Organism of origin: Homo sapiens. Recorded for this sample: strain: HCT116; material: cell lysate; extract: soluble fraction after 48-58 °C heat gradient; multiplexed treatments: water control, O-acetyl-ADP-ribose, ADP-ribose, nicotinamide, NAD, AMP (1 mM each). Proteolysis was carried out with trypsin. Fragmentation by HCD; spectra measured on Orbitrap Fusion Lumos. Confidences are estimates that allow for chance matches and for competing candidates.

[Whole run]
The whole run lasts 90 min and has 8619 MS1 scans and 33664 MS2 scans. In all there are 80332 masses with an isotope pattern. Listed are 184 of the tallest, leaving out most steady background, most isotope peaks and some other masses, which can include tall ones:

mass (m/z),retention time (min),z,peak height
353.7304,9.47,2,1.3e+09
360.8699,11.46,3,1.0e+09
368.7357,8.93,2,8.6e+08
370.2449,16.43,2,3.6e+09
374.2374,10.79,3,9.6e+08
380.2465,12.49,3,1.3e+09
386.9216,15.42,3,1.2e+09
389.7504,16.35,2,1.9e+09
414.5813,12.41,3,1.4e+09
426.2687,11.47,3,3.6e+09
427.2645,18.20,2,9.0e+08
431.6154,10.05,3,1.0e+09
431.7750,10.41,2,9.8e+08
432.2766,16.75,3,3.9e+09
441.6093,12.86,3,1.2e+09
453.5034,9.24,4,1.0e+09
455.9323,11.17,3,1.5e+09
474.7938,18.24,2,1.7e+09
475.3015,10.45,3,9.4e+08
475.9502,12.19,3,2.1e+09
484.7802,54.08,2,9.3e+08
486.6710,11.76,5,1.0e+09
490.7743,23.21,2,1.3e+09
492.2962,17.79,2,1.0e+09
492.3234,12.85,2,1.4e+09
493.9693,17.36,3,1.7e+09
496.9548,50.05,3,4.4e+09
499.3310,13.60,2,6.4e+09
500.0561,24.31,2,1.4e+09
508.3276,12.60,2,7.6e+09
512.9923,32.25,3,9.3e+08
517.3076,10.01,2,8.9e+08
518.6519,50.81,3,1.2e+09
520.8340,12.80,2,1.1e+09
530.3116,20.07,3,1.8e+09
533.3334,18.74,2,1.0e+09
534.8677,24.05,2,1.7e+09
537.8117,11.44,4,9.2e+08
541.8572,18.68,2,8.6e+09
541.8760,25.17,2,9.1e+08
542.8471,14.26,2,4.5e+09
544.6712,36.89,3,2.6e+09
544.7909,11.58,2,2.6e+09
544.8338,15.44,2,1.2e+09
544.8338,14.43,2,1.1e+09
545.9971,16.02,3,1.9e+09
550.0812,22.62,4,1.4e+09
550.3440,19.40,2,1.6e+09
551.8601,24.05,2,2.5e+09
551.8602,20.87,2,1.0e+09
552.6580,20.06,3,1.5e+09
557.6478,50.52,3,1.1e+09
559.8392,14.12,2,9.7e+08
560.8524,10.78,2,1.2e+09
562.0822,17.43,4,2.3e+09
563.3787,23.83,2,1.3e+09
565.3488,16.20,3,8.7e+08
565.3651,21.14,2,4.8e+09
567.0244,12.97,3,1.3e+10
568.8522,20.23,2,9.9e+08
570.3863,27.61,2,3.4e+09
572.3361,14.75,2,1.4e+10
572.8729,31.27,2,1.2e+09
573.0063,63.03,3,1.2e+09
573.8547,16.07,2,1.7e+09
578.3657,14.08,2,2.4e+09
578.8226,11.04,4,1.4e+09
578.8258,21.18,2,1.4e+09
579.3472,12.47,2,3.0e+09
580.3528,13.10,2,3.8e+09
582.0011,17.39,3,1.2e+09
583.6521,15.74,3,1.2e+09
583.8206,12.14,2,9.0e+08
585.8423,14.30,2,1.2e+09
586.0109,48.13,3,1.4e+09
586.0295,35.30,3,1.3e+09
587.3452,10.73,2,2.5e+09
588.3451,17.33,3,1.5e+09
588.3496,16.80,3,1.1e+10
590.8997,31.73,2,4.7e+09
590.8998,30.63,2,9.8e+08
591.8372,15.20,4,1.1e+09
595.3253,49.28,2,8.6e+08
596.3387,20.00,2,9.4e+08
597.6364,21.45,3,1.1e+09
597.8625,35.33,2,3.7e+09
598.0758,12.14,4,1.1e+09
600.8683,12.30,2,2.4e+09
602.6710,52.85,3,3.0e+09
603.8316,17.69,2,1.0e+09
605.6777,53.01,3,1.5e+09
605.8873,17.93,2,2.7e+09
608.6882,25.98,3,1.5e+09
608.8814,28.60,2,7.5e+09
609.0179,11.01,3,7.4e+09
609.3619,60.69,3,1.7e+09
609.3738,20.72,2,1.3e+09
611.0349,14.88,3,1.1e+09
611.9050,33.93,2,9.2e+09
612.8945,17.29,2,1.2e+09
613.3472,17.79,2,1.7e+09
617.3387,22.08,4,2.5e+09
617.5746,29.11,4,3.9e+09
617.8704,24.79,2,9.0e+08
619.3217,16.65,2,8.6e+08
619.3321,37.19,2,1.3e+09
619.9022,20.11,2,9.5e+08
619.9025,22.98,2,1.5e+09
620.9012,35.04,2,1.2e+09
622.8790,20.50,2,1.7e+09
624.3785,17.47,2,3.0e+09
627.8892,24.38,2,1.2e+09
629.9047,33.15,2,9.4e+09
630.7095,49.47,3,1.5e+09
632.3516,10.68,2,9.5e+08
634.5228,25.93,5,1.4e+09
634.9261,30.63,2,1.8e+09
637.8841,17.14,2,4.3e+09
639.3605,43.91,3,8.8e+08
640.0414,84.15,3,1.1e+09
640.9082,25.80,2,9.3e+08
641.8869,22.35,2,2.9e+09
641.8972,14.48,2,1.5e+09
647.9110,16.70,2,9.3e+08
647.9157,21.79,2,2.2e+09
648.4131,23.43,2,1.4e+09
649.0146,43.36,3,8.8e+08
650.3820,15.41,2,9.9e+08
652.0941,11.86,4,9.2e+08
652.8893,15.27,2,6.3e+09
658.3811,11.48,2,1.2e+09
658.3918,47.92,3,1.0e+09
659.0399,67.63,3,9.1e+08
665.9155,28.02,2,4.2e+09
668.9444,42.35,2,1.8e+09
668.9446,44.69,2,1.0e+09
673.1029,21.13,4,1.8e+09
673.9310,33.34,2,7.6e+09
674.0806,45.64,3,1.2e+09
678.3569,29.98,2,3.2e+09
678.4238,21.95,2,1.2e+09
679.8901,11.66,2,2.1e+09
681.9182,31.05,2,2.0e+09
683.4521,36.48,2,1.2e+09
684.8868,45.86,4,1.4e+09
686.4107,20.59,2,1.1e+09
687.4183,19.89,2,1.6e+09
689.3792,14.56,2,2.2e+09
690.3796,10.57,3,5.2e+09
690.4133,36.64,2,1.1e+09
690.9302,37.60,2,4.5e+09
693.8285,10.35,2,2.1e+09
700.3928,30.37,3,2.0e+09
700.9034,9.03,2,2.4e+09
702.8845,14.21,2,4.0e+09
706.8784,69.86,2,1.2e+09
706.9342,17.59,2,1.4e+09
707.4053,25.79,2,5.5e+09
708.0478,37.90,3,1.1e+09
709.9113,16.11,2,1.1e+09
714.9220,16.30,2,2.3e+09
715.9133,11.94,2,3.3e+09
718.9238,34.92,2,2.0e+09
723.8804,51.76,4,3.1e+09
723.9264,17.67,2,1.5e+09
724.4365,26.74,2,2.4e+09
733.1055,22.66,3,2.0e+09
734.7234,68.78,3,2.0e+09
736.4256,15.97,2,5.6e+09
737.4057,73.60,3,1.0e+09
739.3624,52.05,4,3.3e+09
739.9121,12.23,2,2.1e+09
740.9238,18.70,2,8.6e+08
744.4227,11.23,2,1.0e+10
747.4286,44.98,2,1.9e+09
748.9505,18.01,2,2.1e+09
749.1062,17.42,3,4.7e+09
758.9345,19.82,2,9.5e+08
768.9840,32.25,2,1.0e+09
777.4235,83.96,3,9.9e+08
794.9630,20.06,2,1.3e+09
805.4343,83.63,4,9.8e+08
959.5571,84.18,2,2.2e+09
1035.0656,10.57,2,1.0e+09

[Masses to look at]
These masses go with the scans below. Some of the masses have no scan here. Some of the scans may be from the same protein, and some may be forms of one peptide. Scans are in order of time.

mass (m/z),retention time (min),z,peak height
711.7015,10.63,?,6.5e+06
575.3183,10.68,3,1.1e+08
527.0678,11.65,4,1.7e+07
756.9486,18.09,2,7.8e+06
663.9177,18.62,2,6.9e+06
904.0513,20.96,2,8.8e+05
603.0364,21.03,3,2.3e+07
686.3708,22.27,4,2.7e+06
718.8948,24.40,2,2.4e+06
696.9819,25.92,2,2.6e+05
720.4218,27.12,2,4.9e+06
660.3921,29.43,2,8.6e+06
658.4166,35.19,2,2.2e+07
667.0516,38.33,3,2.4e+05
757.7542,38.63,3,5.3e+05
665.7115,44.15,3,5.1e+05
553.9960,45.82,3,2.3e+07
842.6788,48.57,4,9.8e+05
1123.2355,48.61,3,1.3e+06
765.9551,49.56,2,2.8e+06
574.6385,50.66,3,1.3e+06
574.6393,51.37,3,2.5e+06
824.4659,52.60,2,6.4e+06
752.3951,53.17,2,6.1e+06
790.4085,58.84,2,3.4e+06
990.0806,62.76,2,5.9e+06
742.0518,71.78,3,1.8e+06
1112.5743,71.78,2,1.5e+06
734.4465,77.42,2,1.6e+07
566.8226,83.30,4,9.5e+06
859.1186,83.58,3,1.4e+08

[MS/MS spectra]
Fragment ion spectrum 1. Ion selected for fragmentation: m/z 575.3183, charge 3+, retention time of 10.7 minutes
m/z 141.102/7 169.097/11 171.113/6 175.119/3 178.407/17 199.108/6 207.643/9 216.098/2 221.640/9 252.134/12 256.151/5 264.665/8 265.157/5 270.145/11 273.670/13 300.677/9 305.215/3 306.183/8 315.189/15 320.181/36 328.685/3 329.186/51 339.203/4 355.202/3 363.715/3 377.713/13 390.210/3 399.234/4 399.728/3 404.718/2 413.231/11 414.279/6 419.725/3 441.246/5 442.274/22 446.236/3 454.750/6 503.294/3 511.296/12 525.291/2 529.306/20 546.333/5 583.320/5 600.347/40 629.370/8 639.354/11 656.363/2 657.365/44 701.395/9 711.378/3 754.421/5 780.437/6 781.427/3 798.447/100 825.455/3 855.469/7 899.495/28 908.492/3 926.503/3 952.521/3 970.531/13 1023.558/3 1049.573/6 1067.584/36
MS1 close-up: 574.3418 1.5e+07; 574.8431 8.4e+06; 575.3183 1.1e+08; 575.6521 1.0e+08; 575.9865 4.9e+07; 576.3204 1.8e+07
Call: (tmtpro)-HSQPATPTPLQSR
Confidence in the match: high
Other possibilities: n/a
From: PDZ and LIM domain protein 7 (PDLIM7, Q9NR12)
Assignments: 141.102 int PA-CO; 169.097 int PA; 171.113 int TP-CO; 175.119 y1; 199.108 int TP; 216.098 int SQ; 221.640 b1²⁺; 252.134 int PAT-H2O; 256.151 b2-H2O²⁺; 265.157 b2²⁺; 270.145 int PAT; 300.677 y5²⁺; 305.215 intact tag; 320.181 b3-H2O²⁺; 329.186 b3²⁺; 339.203 int PLQ; 377.713 b4²⁺; 390.210 y3; 399.728 y7²⁺; 404.718 b5-NH3²⁺; 413.231 b5²⁺; 414.279 a1; 441.246 y8-H2O²⁺; 442.274 b1; 454.750 b6-H2O²⁺; 503.294 y4; 511.296 b2-H2O; 525.291 y10-H2O²⁺; 529.306 b2; 583.320 y5-NH3; 600.347 y5; 629.370 a3; 639.354 b3-H2O; 657.365 b3; 701.395 y6; 754.421 b4; 780.437 y7-H2O; 781.427 y7-NH3; 798.447 y7; 825.455 b5; 899.495 y8; 908.492 b6-H2O; 926.503 b6; 952.521 y9-H2O; 970.531 y9; 1023.558 b7; 1049.573 y10-H2O; 1067.584 y10

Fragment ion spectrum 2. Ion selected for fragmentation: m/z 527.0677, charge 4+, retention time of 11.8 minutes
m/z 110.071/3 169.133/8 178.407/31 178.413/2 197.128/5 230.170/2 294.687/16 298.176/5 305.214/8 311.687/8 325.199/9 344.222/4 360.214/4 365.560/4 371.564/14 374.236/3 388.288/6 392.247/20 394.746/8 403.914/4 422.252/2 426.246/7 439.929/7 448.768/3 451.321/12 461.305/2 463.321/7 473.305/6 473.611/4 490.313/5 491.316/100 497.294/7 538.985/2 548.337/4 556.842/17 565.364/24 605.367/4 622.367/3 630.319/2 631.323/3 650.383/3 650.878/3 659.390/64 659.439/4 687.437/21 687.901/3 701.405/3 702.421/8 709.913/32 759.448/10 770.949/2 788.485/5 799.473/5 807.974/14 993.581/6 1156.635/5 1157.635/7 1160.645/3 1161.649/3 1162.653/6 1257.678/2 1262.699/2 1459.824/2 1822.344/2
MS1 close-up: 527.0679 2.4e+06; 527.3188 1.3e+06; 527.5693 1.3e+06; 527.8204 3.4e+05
Call: (tmtpro)-SVPVTPARPPPHNK(tmtpro)
Confidence in the match: high
Other possibilities: n/a
From: Cell division cycle-associated protein 3 (CDCA3, Q99618)
Assignments: 110.071 imm(H); 169.133 int VP-CO; 197.128 int VP; 298.176 int PVT; 305.214 intact tag; 325.199 int PAR; 392.247 b1; 422.252 int PARP; 426.246 int TPAR; 439.929 y9³⁺; 448.768 y5²⁺; 451.321 y1; 463.321 a2; 473.305 b2-H2O; 473.611 y10³⁺; 491.316 b2; 497.294 y6²⁺; 538.985 y12³⁺; 548.337 y2-NH3; 556.842 b8²⁺; 565.364 y2; 605.367 b9²⁺; 622.367 int PVTPAR; 650.878 y9-NH3²⁺; 659.390 y9²⁺; 659.439 a4; 687.437 b4; 701.405 y10-NH3²⁺; 702.421 y3; 709.913 y10²⁺; 759.448 y11²⁺; 770.949 b12²⁺; 788.485 b5; 799.473 y4; 807.974 y12²⁺; 993.581 y6

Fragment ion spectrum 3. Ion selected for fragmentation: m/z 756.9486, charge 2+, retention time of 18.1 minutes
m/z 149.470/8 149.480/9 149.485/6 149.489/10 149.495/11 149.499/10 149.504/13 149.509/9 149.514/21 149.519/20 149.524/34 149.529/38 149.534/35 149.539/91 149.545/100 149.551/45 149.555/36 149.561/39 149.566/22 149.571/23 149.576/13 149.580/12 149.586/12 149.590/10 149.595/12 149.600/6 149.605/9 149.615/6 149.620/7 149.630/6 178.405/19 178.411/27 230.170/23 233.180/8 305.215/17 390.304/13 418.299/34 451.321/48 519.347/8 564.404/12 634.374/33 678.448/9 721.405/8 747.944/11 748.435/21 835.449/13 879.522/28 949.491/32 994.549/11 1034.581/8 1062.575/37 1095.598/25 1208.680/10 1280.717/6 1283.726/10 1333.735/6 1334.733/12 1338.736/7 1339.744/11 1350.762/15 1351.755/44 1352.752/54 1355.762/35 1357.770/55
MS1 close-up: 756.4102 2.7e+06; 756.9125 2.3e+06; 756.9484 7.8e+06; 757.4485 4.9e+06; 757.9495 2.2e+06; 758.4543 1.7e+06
Call: (tmtpro)-LTDSNNIK(tmtpro)
Confidence in the match: high
Other possibilities: n/a
From: Lysine--tRNA ligase (KARS1, Q15046)
Assignments: 305.215 intact tag; 390.304 a1; 418.299 b1; 451.321 y1; 519.347 b2; 564.404 y2; 634.374 b3; 678.448 y3; 721.405 b4; 747.944 p-H2O²⁺; 748.435 p-NH3²⁺; 835.449 b5; 879.522 y5; 949.491 b6; 994.549 y6; 1034.581 a7; 1062.575 b7; 1095.598 y7

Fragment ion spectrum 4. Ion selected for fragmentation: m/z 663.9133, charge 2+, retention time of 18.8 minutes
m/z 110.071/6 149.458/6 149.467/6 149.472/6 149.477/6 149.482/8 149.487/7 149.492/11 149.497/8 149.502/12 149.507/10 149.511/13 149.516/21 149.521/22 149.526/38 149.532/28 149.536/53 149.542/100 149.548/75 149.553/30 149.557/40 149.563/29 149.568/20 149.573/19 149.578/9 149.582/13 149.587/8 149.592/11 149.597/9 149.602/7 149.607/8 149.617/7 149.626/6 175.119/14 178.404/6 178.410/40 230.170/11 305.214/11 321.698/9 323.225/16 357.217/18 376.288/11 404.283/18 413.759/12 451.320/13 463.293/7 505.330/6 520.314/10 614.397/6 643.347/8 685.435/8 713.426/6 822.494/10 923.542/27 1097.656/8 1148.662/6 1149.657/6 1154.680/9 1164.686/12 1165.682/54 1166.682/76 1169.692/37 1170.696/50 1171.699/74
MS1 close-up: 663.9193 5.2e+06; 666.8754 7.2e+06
Call: (tmtpro)-VTHALVNIR
Confidence in the match: fairly high
Other possibilities: n/a
From: Armadillo-like helical domain-containing protein 3 (ARMH3, Q5T2E6)
Assignments: 110.071 imm(H); 175.119 y1; 305.214 intact tag; 357.217 b4²⁺; 376.288 a1; 404.283 b1; 413.759 b5²⁺; 463.293 b6²⁺; 505.330 b2; 520.314 b7²⁺; 614.397 y5; 685.435 y6; 713.426 b4; 822.494 y7; 923.542 y8

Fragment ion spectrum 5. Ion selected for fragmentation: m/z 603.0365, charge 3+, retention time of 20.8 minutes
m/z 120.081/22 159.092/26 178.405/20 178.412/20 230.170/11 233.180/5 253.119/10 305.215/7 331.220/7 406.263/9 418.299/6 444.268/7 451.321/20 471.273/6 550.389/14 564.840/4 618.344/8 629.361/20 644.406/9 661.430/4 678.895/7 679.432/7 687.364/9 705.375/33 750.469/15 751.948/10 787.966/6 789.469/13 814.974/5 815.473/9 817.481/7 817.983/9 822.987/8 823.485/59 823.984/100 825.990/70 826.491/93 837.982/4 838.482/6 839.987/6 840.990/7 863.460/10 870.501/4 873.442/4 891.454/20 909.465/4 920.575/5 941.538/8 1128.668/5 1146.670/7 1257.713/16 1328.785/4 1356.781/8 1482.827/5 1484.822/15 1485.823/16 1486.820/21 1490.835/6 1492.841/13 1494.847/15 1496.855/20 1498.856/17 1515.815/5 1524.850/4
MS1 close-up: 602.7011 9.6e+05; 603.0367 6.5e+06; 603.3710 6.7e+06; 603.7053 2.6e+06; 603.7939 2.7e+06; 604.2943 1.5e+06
Call: (tmtpro)-LSRPEAVAEVK(tmtpro)
Confidence in the match: high
Other possibilities: n/a
From: Protrudin (ZFYVE27, Q5T4F4)
Assignments: 305.215 intact tag; 331.220 b3²⁺; 418.299 b1; 444.268 b5²⁺; 451.321 y1; 471.273 b6-NH3²⁺; 550.389 y2; 564.840 b8²⁺; 629.361 b9²⁺; 644.406 b3-NH3; 661.430 b3; 678.895 b10²⁺; 679.432 y3; 750.469 y4; 870.501 b5-NH3; 920.575 y6; 941.538 b6-NH3; 1128.668 b8; 1146.670 y8; 1257.713 b9; 1328.785 a10; 1356.781 b10

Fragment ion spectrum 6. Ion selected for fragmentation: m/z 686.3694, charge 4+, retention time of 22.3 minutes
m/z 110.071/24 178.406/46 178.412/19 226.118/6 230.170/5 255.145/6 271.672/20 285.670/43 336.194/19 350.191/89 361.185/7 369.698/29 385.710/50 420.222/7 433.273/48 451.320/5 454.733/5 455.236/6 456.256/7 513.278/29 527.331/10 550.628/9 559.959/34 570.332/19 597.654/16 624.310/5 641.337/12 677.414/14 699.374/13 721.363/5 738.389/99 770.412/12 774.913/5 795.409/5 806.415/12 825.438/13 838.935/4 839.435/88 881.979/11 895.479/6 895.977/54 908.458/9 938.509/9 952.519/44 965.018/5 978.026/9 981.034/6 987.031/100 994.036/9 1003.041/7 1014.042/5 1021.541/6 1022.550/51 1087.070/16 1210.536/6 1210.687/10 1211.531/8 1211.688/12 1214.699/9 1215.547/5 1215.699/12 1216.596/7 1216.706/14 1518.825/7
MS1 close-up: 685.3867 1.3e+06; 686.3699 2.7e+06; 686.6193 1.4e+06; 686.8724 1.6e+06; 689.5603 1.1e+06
Call: (tmtpro)-QHEAPSNRPLNELLTPQGPSPR
Confidence in the match: high
Other possibilities: n/a
From: Serine/threonine-protein kinase A-Raf (ARAF, P10398)
Assignments: 110.071 imm(H); 226.118 int PQ; 255.145 y2-NH3; 285.670 b2²⁺; 350.191 b3²⁺; 361.185 y7-NH3²⁺; 369.698 y7²⁺; 385.710 b4²⁺; 420.222 y8²⁺; 433.273 b1; 455.236 int PSNR; 456.256 y4; 513.278 y5; 559.959 b12³⁺; 570.332 b2; 597.654 b13³⁺; 624.310 y6-NH3; 641.337 y6; 699.374 b3; 721.363 y7-NH3; 738.389 y7; 770.412 b4; 774.913 b11²⁺; 839.435 y8; 895.977 b13²⁺; 938.509 y17²⁺; 952.519 y9; 978.026 y18-H2O²⁺; 987.031 y18²⁺; 994.036 b15-H2O²⁺; 1003.041 b15²⁺; 1014.042 y19-NH3²⁺; 1022.550 y19²⁺; 1087.070 y20²⁺; 1518.825 y14

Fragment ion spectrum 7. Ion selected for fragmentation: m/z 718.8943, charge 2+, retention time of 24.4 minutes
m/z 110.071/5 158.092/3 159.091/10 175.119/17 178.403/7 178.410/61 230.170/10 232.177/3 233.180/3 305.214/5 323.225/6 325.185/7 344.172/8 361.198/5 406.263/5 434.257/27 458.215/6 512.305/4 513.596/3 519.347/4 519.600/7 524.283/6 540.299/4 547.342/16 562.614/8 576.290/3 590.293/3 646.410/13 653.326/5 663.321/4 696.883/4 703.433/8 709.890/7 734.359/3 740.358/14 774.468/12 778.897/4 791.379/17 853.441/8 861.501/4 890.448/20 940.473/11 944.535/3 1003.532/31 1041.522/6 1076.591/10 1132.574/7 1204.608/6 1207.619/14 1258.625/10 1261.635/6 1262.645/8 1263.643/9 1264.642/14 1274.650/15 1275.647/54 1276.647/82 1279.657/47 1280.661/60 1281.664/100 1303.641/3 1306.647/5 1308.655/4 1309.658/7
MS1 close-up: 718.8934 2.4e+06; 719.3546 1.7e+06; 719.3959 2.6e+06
Call: (tmtpro)-EIVGASTNWR
Confidence in the match: high
Other possibilities: n/a
From: Acyl-coenzyme A thioesterase 9, mitochondrial (ACOT9, Q9Y305)
Assignments: 158.092 y1-NH3; 159.091 imm(W); 175.119 y1; 305.214 intact tag; 344.172 y2-NH3; 361.198 y2; 406.263 a1; 434.257 b1; 458.215 y3-NH3; 519.347 a2; 547.342 b2; 576.290 y4; 646.410 b3; 663.321 y5; 703.433 b4; 709.890 p-H2O²⁺; 734.359 y6; 774.468 b5; 791.379 y7; 861.501 b6; 890.448 y8; 944.535 b7-H2O; 1003.532 y9; 1076.591 b8

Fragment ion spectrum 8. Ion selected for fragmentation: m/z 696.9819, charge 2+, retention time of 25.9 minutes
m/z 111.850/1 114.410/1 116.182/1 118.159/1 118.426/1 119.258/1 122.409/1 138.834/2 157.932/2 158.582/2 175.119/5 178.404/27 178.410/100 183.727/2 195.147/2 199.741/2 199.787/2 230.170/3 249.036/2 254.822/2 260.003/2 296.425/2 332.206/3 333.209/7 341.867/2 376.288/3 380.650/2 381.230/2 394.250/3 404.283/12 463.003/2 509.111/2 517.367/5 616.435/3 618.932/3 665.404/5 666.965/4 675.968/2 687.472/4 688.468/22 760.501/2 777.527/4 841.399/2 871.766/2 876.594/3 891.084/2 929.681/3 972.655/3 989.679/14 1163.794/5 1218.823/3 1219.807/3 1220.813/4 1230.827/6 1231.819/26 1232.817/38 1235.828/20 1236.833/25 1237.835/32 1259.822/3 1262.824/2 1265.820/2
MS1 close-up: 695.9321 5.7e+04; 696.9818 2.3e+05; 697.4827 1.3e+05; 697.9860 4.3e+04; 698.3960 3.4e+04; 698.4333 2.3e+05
Call: (tmtpro)-VLVAVK(tmtpro)R
Confidence in the match: fairly high
Other possibilities: n/a
From: Electron transfer flavoprotein subunit beta (ETFB, P38117)
Assignments: 175.119 y1; 376.288 a1; 404.283 b1; 517.367 b2; 616.435 b3; 687.472 b4; 688.468 p-NH3²⁺; 760.501 y4-NH3; 777.527 y4; 876.594 y5; 972.655 y6-NH3; 989.679 y6

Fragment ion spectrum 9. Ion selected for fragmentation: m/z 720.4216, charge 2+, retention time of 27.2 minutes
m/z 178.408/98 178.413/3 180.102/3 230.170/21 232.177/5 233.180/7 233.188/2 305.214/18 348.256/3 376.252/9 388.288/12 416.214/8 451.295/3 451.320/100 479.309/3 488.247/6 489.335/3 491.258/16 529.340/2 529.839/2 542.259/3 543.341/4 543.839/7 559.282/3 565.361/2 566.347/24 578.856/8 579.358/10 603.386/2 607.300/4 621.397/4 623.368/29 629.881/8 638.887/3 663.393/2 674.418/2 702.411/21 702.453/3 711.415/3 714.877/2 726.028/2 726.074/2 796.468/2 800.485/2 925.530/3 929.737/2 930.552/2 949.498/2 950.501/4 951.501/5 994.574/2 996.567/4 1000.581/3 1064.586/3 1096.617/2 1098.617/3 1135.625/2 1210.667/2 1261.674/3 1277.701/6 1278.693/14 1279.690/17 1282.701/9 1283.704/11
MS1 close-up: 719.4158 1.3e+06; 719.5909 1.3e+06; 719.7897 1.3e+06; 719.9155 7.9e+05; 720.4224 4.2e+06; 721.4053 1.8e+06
Call: (tmtpro)-ALGQEADK(tmtpro)
Confidence in the match: low
Other possibilities: n/a
From: ATP-dependent DNA helicase Q5 (RECQL5, O94762), if the peptide is right
Assignments: 305.214 intact tag; 348.256 a1; 376.252 b1; 451.320 y1; 489.335 b2; 566.347 y2; 674.418 b4; 711.415 p-H2O²⁺; 951.501 y6; 1064.586 y7

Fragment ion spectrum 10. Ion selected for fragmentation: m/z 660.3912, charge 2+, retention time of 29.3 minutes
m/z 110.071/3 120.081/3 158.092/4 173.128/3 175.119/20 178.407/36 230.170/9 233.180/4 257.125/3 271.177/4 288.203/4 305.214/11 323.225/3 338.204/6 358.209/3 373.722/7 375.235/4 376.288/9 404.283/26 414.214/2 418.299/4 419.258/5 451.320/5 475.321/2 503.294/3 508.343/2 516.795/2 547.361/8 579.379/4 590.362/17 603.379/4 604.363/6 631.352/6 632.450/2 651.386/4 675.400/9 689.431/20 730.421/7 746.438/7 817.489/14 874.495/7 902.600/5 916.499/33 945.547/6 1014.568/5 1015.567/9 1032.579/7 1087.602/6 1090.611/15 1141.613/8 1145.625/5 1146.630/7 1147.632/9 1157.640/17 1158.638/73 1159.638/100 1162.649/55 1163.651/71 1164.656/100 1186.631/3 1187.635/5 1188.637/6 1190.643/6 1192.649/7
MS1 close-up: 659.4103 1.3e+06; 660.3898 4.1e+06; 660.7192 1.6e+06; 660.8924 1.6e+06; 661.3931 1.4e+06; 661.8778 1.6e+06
Call: (tmtpro)-VWVQQSIR
Confidence in the match: high
Other possibilities: n/a
From: Transcription factor E2F4 (E2F4, Q16254)
Assignments: 158.092 y1-NH3; 175.119 y1; 271.177 y2-NH3; 288.203 y2; 305.214 intact tag; 358.209 y3-NH3; 375.235 y3; 376.288 a1; 404.283 b1; 414.214 int WVQ; 503.294 y4; 590.362 b2; 631.352 y5; 651.386 p-H2O²⁺; 689.431 b3; 730.421 y6; 817.489 b4; 916.499 y7; 945.547 b5; 1014.568 b6-H2O; 1032.579 b6

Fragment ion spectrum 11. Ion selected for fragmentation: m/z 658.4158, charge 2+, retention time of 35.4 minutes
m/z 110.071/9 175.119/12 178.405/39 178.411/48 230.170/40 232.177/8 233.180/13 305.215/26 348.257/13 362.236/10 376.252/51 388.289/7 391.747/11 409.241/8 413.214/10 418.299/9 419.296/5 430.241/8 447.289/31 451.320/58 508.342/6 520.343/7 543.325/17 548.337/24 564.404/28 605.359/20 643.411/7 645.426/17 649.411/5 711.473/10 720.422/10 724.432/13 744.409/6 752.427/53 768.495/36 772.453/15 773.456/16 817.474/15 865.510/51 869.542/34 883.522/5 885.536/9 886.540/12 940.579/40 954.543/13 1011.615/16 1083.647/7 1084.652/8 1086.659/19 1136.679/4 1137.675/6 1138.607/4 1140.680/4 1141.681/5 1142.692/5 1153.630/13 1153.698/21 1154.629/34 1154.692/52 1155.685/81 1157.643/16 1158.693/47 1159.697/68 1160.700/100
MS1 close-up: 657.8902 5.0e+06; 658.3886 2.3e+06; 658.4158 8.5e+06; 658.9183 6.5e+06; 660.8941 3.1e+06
Call: (tmtpro)-AATGFLK(tmtpro)
Confidence in the match: high
Other possibilities: n/a
From: DIS3-like exonuclease 2 (DIS3L2, Q8IYB7)
Assignments: 305.215 intact tag; 348.257 a1; 376.252 b1; 419.296 a2; 447.289 b2; 451.320 y1; 520.343 a3; 548.337 b3; 564.404 y2; 605.359 b4; 649.411 p-H2O²⁺; 711.473 y3; 724.432 a5; 752.427 b5; 768.495 y4; 865.510 b6; 869.542 y5; 940.579 y6
Likely also present: (tmtpro)-GPLAELPSAR/2 at m/z 657.89, with 175.119 y1; 430.241 y4; 543.325 y5; 643.411 b4; 772.453 b5; 885.536 b6

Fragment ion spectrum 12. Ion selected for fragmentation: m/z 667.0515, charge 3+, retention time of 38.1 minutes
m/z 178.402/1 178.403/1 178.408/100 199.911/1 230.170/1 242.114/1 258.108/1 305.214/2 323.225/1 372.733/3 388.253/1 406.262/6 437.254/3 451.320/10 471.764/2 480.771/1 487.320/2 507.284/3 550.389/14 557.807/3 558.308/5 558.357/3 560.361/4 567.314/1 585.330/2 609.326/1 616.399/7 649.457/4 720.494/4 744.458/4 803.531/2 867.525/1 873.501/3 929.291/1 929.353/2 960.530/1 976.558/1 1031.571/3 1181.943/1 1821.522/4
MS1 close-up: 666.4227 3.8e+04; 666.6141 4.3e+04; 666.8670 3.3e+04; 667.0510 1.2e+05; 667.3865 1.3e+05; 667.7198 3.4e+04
Call: (tmtpro)-TPLQESATM(ox)AVVK(tmtpro)
Confidence in the match: high
Other possibilities: n/a
From: ATP-dependent DNA helicase Q5 (RECQL5, O94762)
Assignments: 305.214 intact tag; 406.262 b1; 451.320 y1; 550.389 y2; 616.399 b3; 649.457 y3; 720.494 y4; 744.458 b4; 803.531 y5-CH4SO; 867.525 y5; 873.501 b5; 960.530 b6; 1031.571 b7

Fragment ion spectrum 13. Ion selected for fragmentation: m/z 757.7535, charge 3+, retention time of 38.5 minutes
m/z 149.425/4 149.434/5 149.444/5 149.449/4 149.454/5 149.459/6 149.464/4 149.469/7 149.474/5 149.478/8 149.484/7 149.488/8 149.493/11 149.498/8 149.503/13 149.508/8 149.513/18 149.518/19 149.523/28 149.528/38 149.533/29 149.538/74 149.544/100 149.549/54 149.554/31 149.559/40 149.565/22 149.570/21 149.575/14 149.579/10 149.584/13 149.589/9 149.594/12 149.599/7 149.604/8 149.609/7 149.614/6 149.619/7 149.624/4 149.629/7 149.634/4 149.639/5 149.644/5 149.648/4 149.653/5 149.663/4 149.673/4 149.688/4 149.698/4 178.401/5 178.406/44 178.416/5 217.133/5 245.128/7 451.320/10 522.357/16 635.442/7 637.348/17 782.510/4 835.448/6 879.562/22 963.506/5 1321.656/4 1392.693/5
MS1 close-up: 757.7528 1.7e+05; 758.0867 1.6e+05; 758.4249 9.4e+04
Call: (tmtpro)-STGSPTQETQAPFIAK(tmtpro)
Confidence in the match: fairly high
Other possibilities: n/a
From: Isoform 2 of Zinc finger protein 185 (ZNF185, O15231-2)
Assignments: 451.320 y1; 522.357 y2; 635.442 y3; 637.348 b4; 782.510 y4; 835.448 b6; 879.562 y5; 963.506 b7; 1321.656 b10; 1392.693 b11

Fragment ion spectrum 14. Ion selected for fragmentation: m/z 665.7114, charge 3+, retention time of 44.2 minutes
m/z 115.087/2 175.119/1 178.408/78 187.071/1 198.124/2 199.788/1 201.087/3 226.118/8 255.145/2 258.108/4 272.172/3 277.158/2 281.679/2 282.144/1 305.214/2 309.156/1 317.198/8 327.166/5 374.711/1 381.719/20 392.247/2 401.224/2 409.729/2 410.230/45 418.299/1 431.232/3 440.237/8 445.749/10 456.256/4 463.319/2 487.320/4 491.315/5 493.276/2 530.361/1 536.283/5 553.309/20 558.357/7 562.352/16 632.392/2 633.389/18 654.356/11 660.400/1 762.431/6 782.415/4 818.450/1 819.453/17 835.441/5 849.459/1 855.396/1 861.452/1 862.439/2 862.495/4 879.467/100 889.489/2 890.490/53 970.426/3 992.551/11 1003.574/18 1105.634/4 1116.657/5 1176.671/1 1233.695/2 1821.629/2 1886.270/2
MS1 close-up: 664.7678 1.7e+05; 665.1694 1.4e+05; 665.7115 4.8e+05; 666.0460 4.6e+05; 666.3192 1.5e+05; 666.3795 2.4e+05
Call: (tmtpro)-SVAAEGALLPQTPPSPR
Confidence in the match: high
Other possibilities: n/a
From: Ras-specific guanine nucleotide-releasing factor RalGPS2 (RALGPS2, Q86X27)
Assignments: 175.119 y1; 187.071 int EG; 198.124 int PQ-CO; 201.087 int AE; 226.118 int PQ; 255.145 y2-NH3; 258.108 int AEG; 272.172 y2; 277.158 y5²⁺; 282.144 int PPS; 305.214 intact tag; 309.156 int PQT-H2O; 327.166 int PQT; 392.247 b1; 431.232 y8-H2O²⁺; 440.237 y8²⁺; 456.256 y4; 463.319 a2; 491.315 b2; 536.283 y5-NH3; 553.309 y5; 562.352 b3; 633.389 b4; 654.356 y6; 762.431 b5; 782.415 y7; 819.453 b6; 861.452 y8-H2O; 862.439 y8-NH3; 862.495 a7; 879.467 y8; 890.490 b7; 992.551 y9; 1003.574 b8; 1105.634 y10; 1116.657 b9; 1176.671 y11; 1233.695 y12

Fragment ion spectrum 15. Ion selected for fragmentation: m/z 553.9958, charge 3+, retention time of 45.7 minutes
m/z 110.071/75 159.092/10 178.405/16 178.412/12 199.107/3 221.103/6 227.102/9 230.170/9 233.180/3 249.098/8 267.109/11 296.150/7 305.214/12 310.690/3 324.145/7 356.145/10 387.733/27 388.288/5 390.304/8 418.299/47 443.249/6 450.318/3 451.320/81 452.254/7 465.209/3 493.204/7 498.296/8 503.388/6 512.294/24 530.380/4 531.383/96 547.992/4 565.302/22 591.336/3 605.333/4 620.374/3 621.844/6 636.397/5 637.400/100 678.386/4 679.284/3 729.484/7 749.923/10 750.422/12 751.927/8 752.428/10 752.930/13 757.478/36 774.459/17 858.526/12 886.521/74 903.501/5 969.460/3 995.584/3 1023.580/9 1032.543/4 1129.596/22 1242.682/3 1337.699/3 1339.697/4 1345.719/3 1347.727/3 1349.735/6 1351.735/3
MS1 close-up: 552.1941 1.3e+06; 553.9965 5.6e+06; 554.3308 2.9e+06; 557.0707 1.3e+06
Call: (tmtpro)-LLPEEHWK(tmtpro)
Confidence in the match: high
Other possibilities: n/a
From: DIS3-like exonuclease 2 (DIS3L2, Q8IYB7)
Assignments: 110.071 imm(H); 159.092 imm(W); 199.107 int PE-CO; 227.102 int PE; 249.098 int EH-H2O; 267.109 int EH; 296.150 int HW-CO; 305.214 intact tag; 310.690 y2-NH3²⁺; 324.145 int HW; 356.145 int PEE; 387.733 y3²⁺; 390.304 a1; 418.299 b1; 443.249 y4-H2O²⁺; 451.320 y1; 452.254 y4²⁺; 493.204 int PEEH; 503.388 a2; 512.294 b6²⁺; 531.383 b2; 547.992 p-H2O³⁺; 565.302 y6²⁺; 605.333 b7²⁺; 620.374 y2-NH3; 621.844 y7²⁺; 637.400 y2; 679.284 int PEEHW; 729.484 a4; 757.478 b4; 774.459 y3; 858.526 a5; 886.521 b5; 903.501 y4; 995.584 a6; 1023.580 b6; 1032.543 y5; 1129.596 y6; 1242.682 y7

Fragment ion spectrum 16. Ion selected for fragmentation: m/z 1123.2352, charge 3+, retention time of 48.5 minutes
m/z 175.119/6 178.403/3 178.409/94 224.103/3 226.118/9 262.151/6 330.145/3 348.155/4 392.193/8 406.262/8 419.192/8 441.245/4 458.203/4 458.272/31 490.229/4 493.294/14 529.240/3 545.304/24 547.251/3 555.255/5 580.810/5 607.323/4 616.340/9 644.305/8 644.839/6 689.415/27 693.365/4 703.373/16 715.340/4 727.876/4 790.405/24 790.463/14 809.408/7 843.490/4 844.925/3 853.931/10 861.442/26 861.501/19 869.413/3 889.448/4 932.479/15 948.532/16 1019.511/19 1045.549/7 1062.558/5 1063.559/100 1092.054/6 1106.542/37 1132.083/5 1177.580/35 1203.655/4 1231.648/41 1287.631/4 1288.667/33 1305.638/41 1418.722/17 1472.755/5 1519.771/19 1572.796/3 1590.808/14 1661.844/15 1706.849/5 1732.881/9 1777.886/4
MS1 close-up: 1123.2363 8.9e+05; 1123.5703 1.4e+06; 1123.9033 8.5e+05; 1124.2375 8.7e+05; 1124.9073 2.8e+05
Call: (tmtpro)-TSPVTASDPAGPSYAAATLQASSAASSASPVSR
Confidence in the match: high
Other possibilities: n/a
From: DNA repair protein XRCC1 (XRCC1, P18887)
Assignments: 175.119 y1; 226.118 int PAG; 262.151 y2; 330.145 int PSY-H2O; 348.155 int PSY; 406.262 b1; 419.192 int PSYA; 441.245 y4-NH3; 458.272 y4; 490.229 int PSYAA; 493.294 b2; 545.304 y5; 616.340 y6; 689.415 b4; 703.373 y7; 790.405 y8; 790.463 b5; 843.490 b6-H2O; 861.442 y9; 861.501 b6; 932.479 y10; 948.532 b7; 1019.511 y11; 1045.549 b8-H2O; 1063.559 b8; 1106.542 y12; 1177.580 y13; 1203.655 a10; 1231.648 b10; 1287.631 y14-H2O; 1288.667 b11; 1305.638 y14; 1418.722 y15; 1472.755 b13; 1519.771 y16; 1572.796 y17-H2O; 1590.808 y17; 1661.844 y18; 1706.849 b15; 1732.881 y19; 1777.886 b16

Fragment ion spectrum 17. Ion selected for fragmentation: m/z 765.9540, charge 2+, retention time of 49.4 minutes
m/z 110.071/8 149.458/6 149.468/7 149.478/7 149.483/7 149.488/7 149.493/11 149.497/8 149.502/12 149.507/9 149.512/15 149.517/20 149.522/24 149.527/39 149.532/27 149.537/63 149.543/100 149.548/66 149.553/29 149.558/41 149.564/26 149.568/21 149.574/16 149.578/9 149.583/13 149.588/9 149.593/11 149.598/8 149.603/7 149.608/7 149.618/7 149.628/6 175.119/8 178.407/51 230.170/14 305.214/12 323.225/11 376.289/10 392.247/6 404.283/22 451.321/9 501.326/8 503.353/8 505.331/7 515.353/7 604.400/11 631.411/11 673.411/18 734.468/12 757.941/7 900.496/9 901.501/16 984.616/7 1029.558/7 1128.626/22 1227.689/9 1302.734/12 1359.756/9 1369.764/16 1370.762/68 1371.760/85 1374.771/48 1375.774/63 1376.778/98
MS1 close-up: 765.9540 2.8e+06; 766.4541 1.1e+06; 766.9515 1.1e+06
Call: (tmtpro)-VVQPVMPTSLR
Confidence in the match: fairly high
Other possibilities: n/a
From: Disks large-associated protein 5 (DLGAP5, Q15398)
Assignments: 175.119 y1; 305.214 intact tag; 376.289 a1; 404.283 b1; 503.353 b2; 631.411 b3; 900.496 y8

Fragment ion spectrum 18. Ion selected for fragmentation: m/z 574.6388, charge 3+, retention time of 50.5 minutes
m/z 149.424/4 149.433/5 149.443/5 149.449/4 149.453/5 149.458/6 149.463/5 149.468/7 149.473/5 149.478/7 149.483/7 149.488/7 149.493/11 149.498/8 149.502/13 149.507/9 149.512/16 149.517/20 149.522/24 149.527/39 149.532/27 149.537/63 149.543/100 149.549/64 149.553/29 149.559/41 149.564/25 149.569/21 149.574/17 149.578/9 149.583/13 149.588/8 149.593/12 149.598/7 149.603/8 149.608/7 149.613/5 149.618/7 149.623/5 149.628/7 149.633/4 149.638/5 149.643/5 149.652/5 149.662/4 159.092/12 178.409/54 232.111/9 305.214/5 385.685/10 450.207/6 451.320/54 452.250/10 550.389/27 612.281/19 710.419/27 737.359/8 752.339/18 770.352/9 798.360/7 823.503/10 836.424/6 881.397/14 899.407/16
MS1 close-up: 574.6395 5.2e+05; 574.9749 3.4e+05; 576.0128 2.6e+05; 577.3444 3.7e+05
Call: (tmtpro)-M(ox)C(cam)WTLC(cam)VK(tmtpro)
Confidence in the match: high
Other possibilities: n/a
From: Switch-associated protein 70 (SWAP70, Q9UH65)
Assignments: 159.092 imm(W); 305.214 intact tag; 451.320 y1; 452.250 b1; 550.389 y2; 612.281 b2; 710.419 y3; 798.360 b3; 823.503 y4; 881.397 b4-H2O; 899.407 b4

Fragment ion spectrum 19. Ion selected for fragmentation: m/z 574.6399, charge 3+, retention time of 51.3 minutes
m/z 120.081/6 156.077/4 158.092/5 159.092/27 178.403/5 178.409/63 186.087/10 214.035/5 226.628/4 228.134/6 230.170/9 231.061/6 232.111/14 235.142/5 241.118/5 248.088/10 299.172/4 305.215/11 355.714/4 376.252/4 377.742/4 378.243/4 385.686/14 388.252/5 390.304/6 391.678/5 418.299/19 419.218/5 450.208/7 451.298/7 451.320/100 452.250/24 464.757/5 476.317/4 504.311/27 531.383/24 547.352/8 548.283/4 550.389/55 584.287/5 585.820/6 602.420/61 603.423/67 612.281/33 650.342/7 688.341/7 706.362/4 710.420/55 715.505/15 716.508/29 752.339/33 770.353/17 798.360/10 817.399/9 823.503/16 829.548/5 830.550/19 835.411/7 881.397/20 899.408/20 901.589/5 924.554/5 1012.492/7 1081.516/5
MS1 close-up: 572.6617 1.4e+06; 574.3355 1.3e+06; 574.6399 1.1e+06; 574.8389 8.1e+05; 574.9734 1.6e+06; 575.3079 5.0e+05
Same precursor as scan 18. Recurring here: scan 18's b1, b2, b3, b4, y1, y2, y3 and y4.
Call: (tmtpro)-M(ox)C(cam)WTLC(cam)VK(tmtpro)
Confidence in the match: high
Other possibilities: n/a
From: Switch-associated protein 70 (SWAP70, Q9UH65)
Assignments: 159.092 imm(W); 305.215 intact tag; 355.714 y3²⁺; 451.320 y1; 452.250 b1; 548.283 b2-CH4SO; 550.389 y2; 584.287 a2; 612.281 b2; 710.420 y3; 798.360 b3; 823.503 y4; 835.411 b4-CH4SO; 881.397 b4-H2O; 899.408 b4; 924.554 y5; 1012.492 b5

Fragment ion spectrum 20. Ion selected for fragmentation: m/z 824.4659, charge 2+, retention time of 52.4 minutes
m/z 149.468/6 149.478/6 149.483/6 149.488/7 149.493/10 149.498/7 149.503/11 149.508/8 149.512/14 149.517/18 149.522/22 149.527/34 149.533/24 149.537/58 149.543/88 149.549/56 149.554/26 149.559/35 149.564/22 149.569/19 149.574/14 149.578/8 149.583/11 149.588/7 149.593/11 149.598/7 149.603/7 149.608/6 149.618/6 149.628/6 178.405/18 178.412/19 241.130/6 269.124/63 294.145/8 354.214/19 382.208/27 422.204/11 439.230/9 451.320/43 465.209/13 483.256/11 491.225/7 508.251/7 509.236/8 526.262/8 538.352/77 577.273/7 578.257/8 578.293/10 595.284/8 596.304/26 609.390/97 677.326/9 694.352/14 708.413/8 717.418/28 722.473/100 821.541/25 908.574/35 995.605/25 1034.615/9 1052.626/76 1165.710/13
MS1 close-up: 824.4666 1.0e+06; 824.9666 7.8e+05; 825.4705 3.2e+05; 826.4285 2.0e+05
Call: (ac)-ATPGNLGSSVLASK(tmtpro)
Confidence in the match: high
Other possibilities: n/a
From: Phosphatidylinositol 5-phosphate 4-kinase type-2 alpha (PIP4K2A, P48426)
Assignments: 269.124 int PGN; 294.145 b3-H2O; 382.208 int PGNL; 439.230 int PGNLG; 451.320 y1; 465.209 b5-H2O; 526.262 int PGNLGS; 538.352 y2; 578.293 b6-H2O; 596.304 b6; 609.390 y3; 708.413 y12-H2O²⁺; 717.418 y12²⁺; 722.473 y4; 821.541 y5; 908.574 y6; 995.605 y7; 1034.615 y8-H2O; 1052.626 y8; 1165.710 y9

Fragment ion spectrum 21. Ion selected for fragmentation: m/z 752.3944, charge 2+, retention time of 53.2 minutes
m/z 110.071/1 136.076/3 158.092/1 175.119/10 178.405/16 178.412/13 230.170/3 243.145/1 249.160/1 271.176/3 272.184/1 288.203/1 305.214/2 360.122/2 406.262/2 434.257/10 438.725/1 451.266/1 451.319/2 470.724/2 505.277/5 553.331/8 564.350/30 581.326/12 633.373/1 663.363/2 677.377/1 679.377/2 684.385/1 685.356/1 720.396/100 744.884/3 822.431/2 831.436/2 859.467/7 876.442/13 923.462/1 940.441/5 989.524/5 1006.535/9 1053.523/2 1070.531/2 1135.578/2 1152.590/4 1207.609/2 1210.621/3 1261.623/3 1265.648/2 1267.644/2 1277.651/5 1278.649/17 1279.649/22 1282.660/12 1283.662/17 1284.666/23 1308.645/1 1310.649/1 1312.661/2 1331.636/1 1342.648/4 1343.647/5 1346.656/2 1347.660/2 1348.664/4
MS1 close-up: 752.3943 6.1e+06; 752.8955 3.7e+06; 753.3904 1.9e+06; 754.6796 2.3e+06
Call: (tmtpro)-EFPM(ox)DLYIR
Confidence in the match: high
Other possibilities: n/a
From: Armadillo-like helical domain-containing protein 3 (ARMH3, Q5T2E6)
Assignments: 136.076 imm(Y); 158.092 y1-NH3; 175.119 y1; 271.176 y2-NH3; 288.203 y2; 305.214 intact tag; 360.122 int PM(ox)D; 406.262 a1; 434.257 b1; 451.266 y3; 553.331 a2; 564.350 y4; 581.326 b2; 679.377 y5; 720.396 p-CH4SO²⁺; 859.467 y7-CH4SO; 876.442 b5-CH4SO; 923.462 y7; 940.441 b5; 989.524 b6-CH4SO; 1006.535 y8-CH4SO; 1053.523 b6; 1070.531 y8; 1152.590 b7-CH4SO

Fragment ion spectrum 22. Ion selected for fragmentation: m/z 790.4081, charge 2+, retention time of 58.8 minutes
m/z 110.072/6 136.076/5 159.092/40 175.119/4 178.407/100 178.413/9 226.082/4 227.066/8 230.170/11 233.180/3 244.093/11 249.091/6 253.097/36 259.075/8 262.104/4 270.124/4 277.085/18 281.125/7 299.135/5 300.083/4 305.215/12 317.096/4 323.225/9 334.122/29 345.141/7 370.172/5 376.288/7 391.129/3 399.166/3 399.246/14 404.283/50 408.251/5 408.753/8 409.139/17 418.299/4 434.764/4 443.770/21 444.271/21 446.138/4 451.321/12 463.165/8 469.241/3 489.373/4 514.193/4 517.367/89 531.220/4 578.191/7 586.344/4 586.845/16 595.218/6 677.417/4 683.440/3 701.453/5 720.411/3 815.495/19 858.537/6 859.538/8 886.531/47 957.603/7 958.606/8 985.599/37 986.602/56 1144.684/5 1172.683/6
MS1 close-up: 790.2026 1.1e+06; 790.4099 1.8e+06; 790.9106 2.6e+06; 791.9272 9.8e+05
Call: (tmtpro)-VLPSNAVWM(ox)EN
Confidence in the match: high
Other possibilities: n/a
From: Acyl-coenzyme A thioesterase 9, mitochondrial (ACOT9, Q9Y305)
Assignments: 159.092 imm(W); 244.093 y2-H2O; 262.104 y2; 281.125 int PSN-H2O; 299.135 int PSN; 305.215 intact tag; 345.141 y3-CH4SO; 370.172 int PSNA; 376.288 a1; 391.129 y3-H2O; 404.283 b1; 409.139 y3; 463.165 int WM(ox)E; 469.241 int PSNAV; 489.373 a2; 517.367 b2; 531.220 y4-CH4SO; 578.191 y4-NH3; 595.218 y4; 683.440 b4-H2O; 701.453 b4; 815.495 b5; 858.537 a6; 886.531 b6; 957.603 a7; 985.599 b7

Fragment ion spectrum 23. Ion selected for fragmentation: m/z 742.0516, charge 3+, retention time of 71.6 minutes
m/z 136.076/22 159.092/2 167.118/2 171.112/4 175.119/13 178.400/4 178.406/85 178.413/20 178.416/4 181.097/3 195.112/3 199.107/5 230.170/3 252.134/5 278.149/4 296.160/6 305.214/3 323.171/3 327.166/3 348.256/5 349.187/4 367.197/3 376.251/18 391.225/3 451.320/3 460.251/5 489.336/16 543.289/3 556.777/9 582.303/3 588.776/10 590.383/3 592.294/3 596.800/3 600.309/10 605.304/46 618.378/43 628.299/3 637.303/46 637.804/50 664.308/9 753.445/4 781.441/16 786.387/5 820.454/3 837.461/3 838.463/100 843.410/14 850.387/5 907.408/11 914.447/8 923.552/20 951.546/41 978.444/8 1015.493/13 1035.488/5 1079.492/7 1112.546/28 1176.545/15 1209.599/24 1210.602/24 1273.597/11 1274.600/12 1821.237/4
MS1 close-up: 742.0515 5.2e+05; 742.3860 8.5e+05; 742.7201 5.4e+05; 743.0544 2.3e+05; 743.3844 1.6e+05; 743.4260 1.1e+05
Call: (tmtpro)-ALEYGLPPTAGWGM(ox)GIDR
Confidence in the match: high
Other possibilities: n/a
From: Lysine--tRNA ligase (KARS1, Q15046)
Assignments: 136.076 imm(Y); 159.092 imm(W); 167.118 int PP-CO; 171.112 int GL; 175.119 y1; 181.097 int PT-H2O; 195.112 int PP; 199.107 int PT; 278.149 int PPT-H2O; 296.160 int PPT; 305.214 intact tag; 327.166 int PTAG; 348.256 a1; 367.197 int PPTA; 376.251 b1; 460.251 y4; 489.336 b2; 543.289 y5-CH4SO; 556.777 y11-CH4SO²⁺; 588.776 y11²⁺; 590.383 a3; 600.309 y6-CH4SO; 605.304 y12-CH4SO²⁺; 618.378 b3; 628.299 y12-H2O²⁺; 637.303 y12²⁺; 637.804 y12²⁺ 13C; 664.308 y6; 753.445 a4; 781.441 b4; 786.387 y7-CH4SO; 820.454 b5-H2O; 838.463 b5; 843.410 y8-CH4SO; 850.387 y7; 907.408 y8; 914.447 y9-CH4SO; 923.552 a6; 951.546 b6; 978.444 y9; 1015.493 y10-CH4SO; 1079.492 y10; 1112.546 y11-CH4SO; 1176.545 y11; 1209.599 y12-CH4SO; 1210.602 y12-CH4SO 13C; 1273.597 y12; 1274.600 y12 13C

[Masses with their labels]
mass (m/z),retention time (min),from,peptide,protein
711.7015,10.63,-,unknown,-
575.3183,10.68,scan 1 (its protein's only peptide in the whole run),(tmtpro)-HSQPATPTPLQSR,PDLIM7 (rests on one peptide)
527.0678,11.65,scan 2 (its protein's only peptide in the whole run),(tmtpro)-SVPVTPARPPPHNK(tmtpro),CDCA3 (rests on one peptide)
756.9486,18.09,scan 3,(tmtpro)-LTDSNNIK(tmtpro),KARS1
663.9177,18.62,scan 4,(tmtpro)-VTHALVNIR,ARMH3
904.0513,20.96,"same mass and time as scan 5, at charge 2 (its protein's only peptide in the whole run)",(tmtpro)-LSRPEAVAEVK(tmtpro),ZFYVE27 (rests on one peptide)
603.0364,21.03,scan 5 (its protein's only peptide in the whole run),(tmtpro)-LSRPEAVAEVK(tmtpro),ZFYVE27 (rests on one peptide)
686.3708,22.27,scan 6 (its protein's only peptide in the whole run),(tmtpro)-QHEAPSNRPLNELLTPQGPSPR,ARAF (rests on one peptide)
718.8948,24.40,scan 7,(tmtpro)-EIVGASTNWR,ACOT9
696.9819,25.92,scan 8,(tmtpro)-VLVAVK(tmtpro)R,ETFB
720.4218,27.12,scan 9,(tmtpro)-ALGQEADK(tmtpro) (uncertain),"RECQL5, if the peptide is right"
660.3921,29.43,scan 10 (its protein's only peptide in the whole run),(tmtpro)-VWVQQSIR,E2F4 (rests on one peptide)
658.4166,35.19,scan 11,(tmtpro)-AATGFLK(tmtpro),DIS3L2
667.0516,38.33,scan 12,(tmtpro)-TPLQESATM(ox)AVVK(tmtpro),RECQL5
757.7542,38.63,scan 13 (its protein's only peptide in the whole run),(tmtpro)-STGSPTQETQAPFIAK(tmtpro),ZNF185 (rests on one peptide)
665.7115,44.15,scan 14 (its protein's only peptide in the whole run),(tmtpro)-SVAAEGALLPQTPPSPR,RALGPS2 (rests on one peptide)
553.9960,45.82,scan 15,(tmtpro)-LLPEEHWK(tmtpro),DIS3L2
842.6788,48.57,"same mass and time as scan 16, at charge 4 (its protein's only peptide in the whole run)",(tmtpro)-TSPVTASDPAGPSYAAATLQASSAASSASPVSR,XRCC1 (rests on one peptide)
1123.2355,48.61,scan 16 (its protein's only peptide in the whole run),(tmtpro)-TSPVTASDPAGPSYAAATLQASSAASSASPVSR,XRCC1 (rests on one peptide)
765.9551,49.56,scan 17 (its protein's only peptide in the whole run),(tmtpro)-VVQPVMPTSLR,DLGAP5 (rests on one peptide)
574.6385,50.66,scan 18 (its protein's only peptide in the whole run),(tmtpro)-M(ox)C(cam)WTLC(cam)VK(tmtpro),SWAP70 (rests on one peptide)
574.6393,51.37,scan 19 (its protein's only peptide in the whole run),(tmtpro)-M(ox)C(cam)WTLC(cam)VK(tmtpro),SWAP70 (rests on one peptide)
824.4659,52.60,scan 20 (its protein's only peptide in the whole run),(ac)-ATPGNLGSSVLASK(tmtpro),PIP4K2A (rests on one peptide)
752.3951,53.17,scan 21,(tmtpro)-EFPM(ox)DLYIR,ARMH3
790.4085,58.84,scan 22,(tmtpro)-VLPSNAVWM(ox)EN,ACOT9
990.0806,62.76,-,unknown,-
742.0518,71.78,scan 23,(tmtpro)-ALEYGLPPTAGWGM(ox)GIDR,KARS1
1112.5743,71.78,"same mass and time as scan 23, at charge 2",(tmtpro)-ALEYGLPPTAGWGM(ox)GIDR,KARS1
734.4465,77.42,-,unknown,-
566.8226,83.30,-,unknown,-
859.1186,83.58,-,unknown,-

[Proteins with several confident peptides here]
- Scans 3 and 23: 2 peptides of Lysine--tRNA ligase (KARS1, Q15046). These scans cover residues 536-553 and 558-565 of its 597 residues.
- Scans 4 and 21: 2 peptides of Armadillo-like helical domain-containing protein 3 (ARMH3, Q5T2E6). These scans cover residues 462-470 and 586-594 of its 689 residues.
- Scans 7 and 22: 2 peptides of Acyl-coenzyme A thioesterase 9, mitochondrial (ACOT9, Q9Y305). These scans cover residues 46-55 and 280-290 of its 439 residues.
- Scans 11 and 15: 2 peptides of DIS3-like exonuclease 2 (DIS3L2, Q8IYB7). These scans cover residues 115-122 and 246-252 of its 885 residues.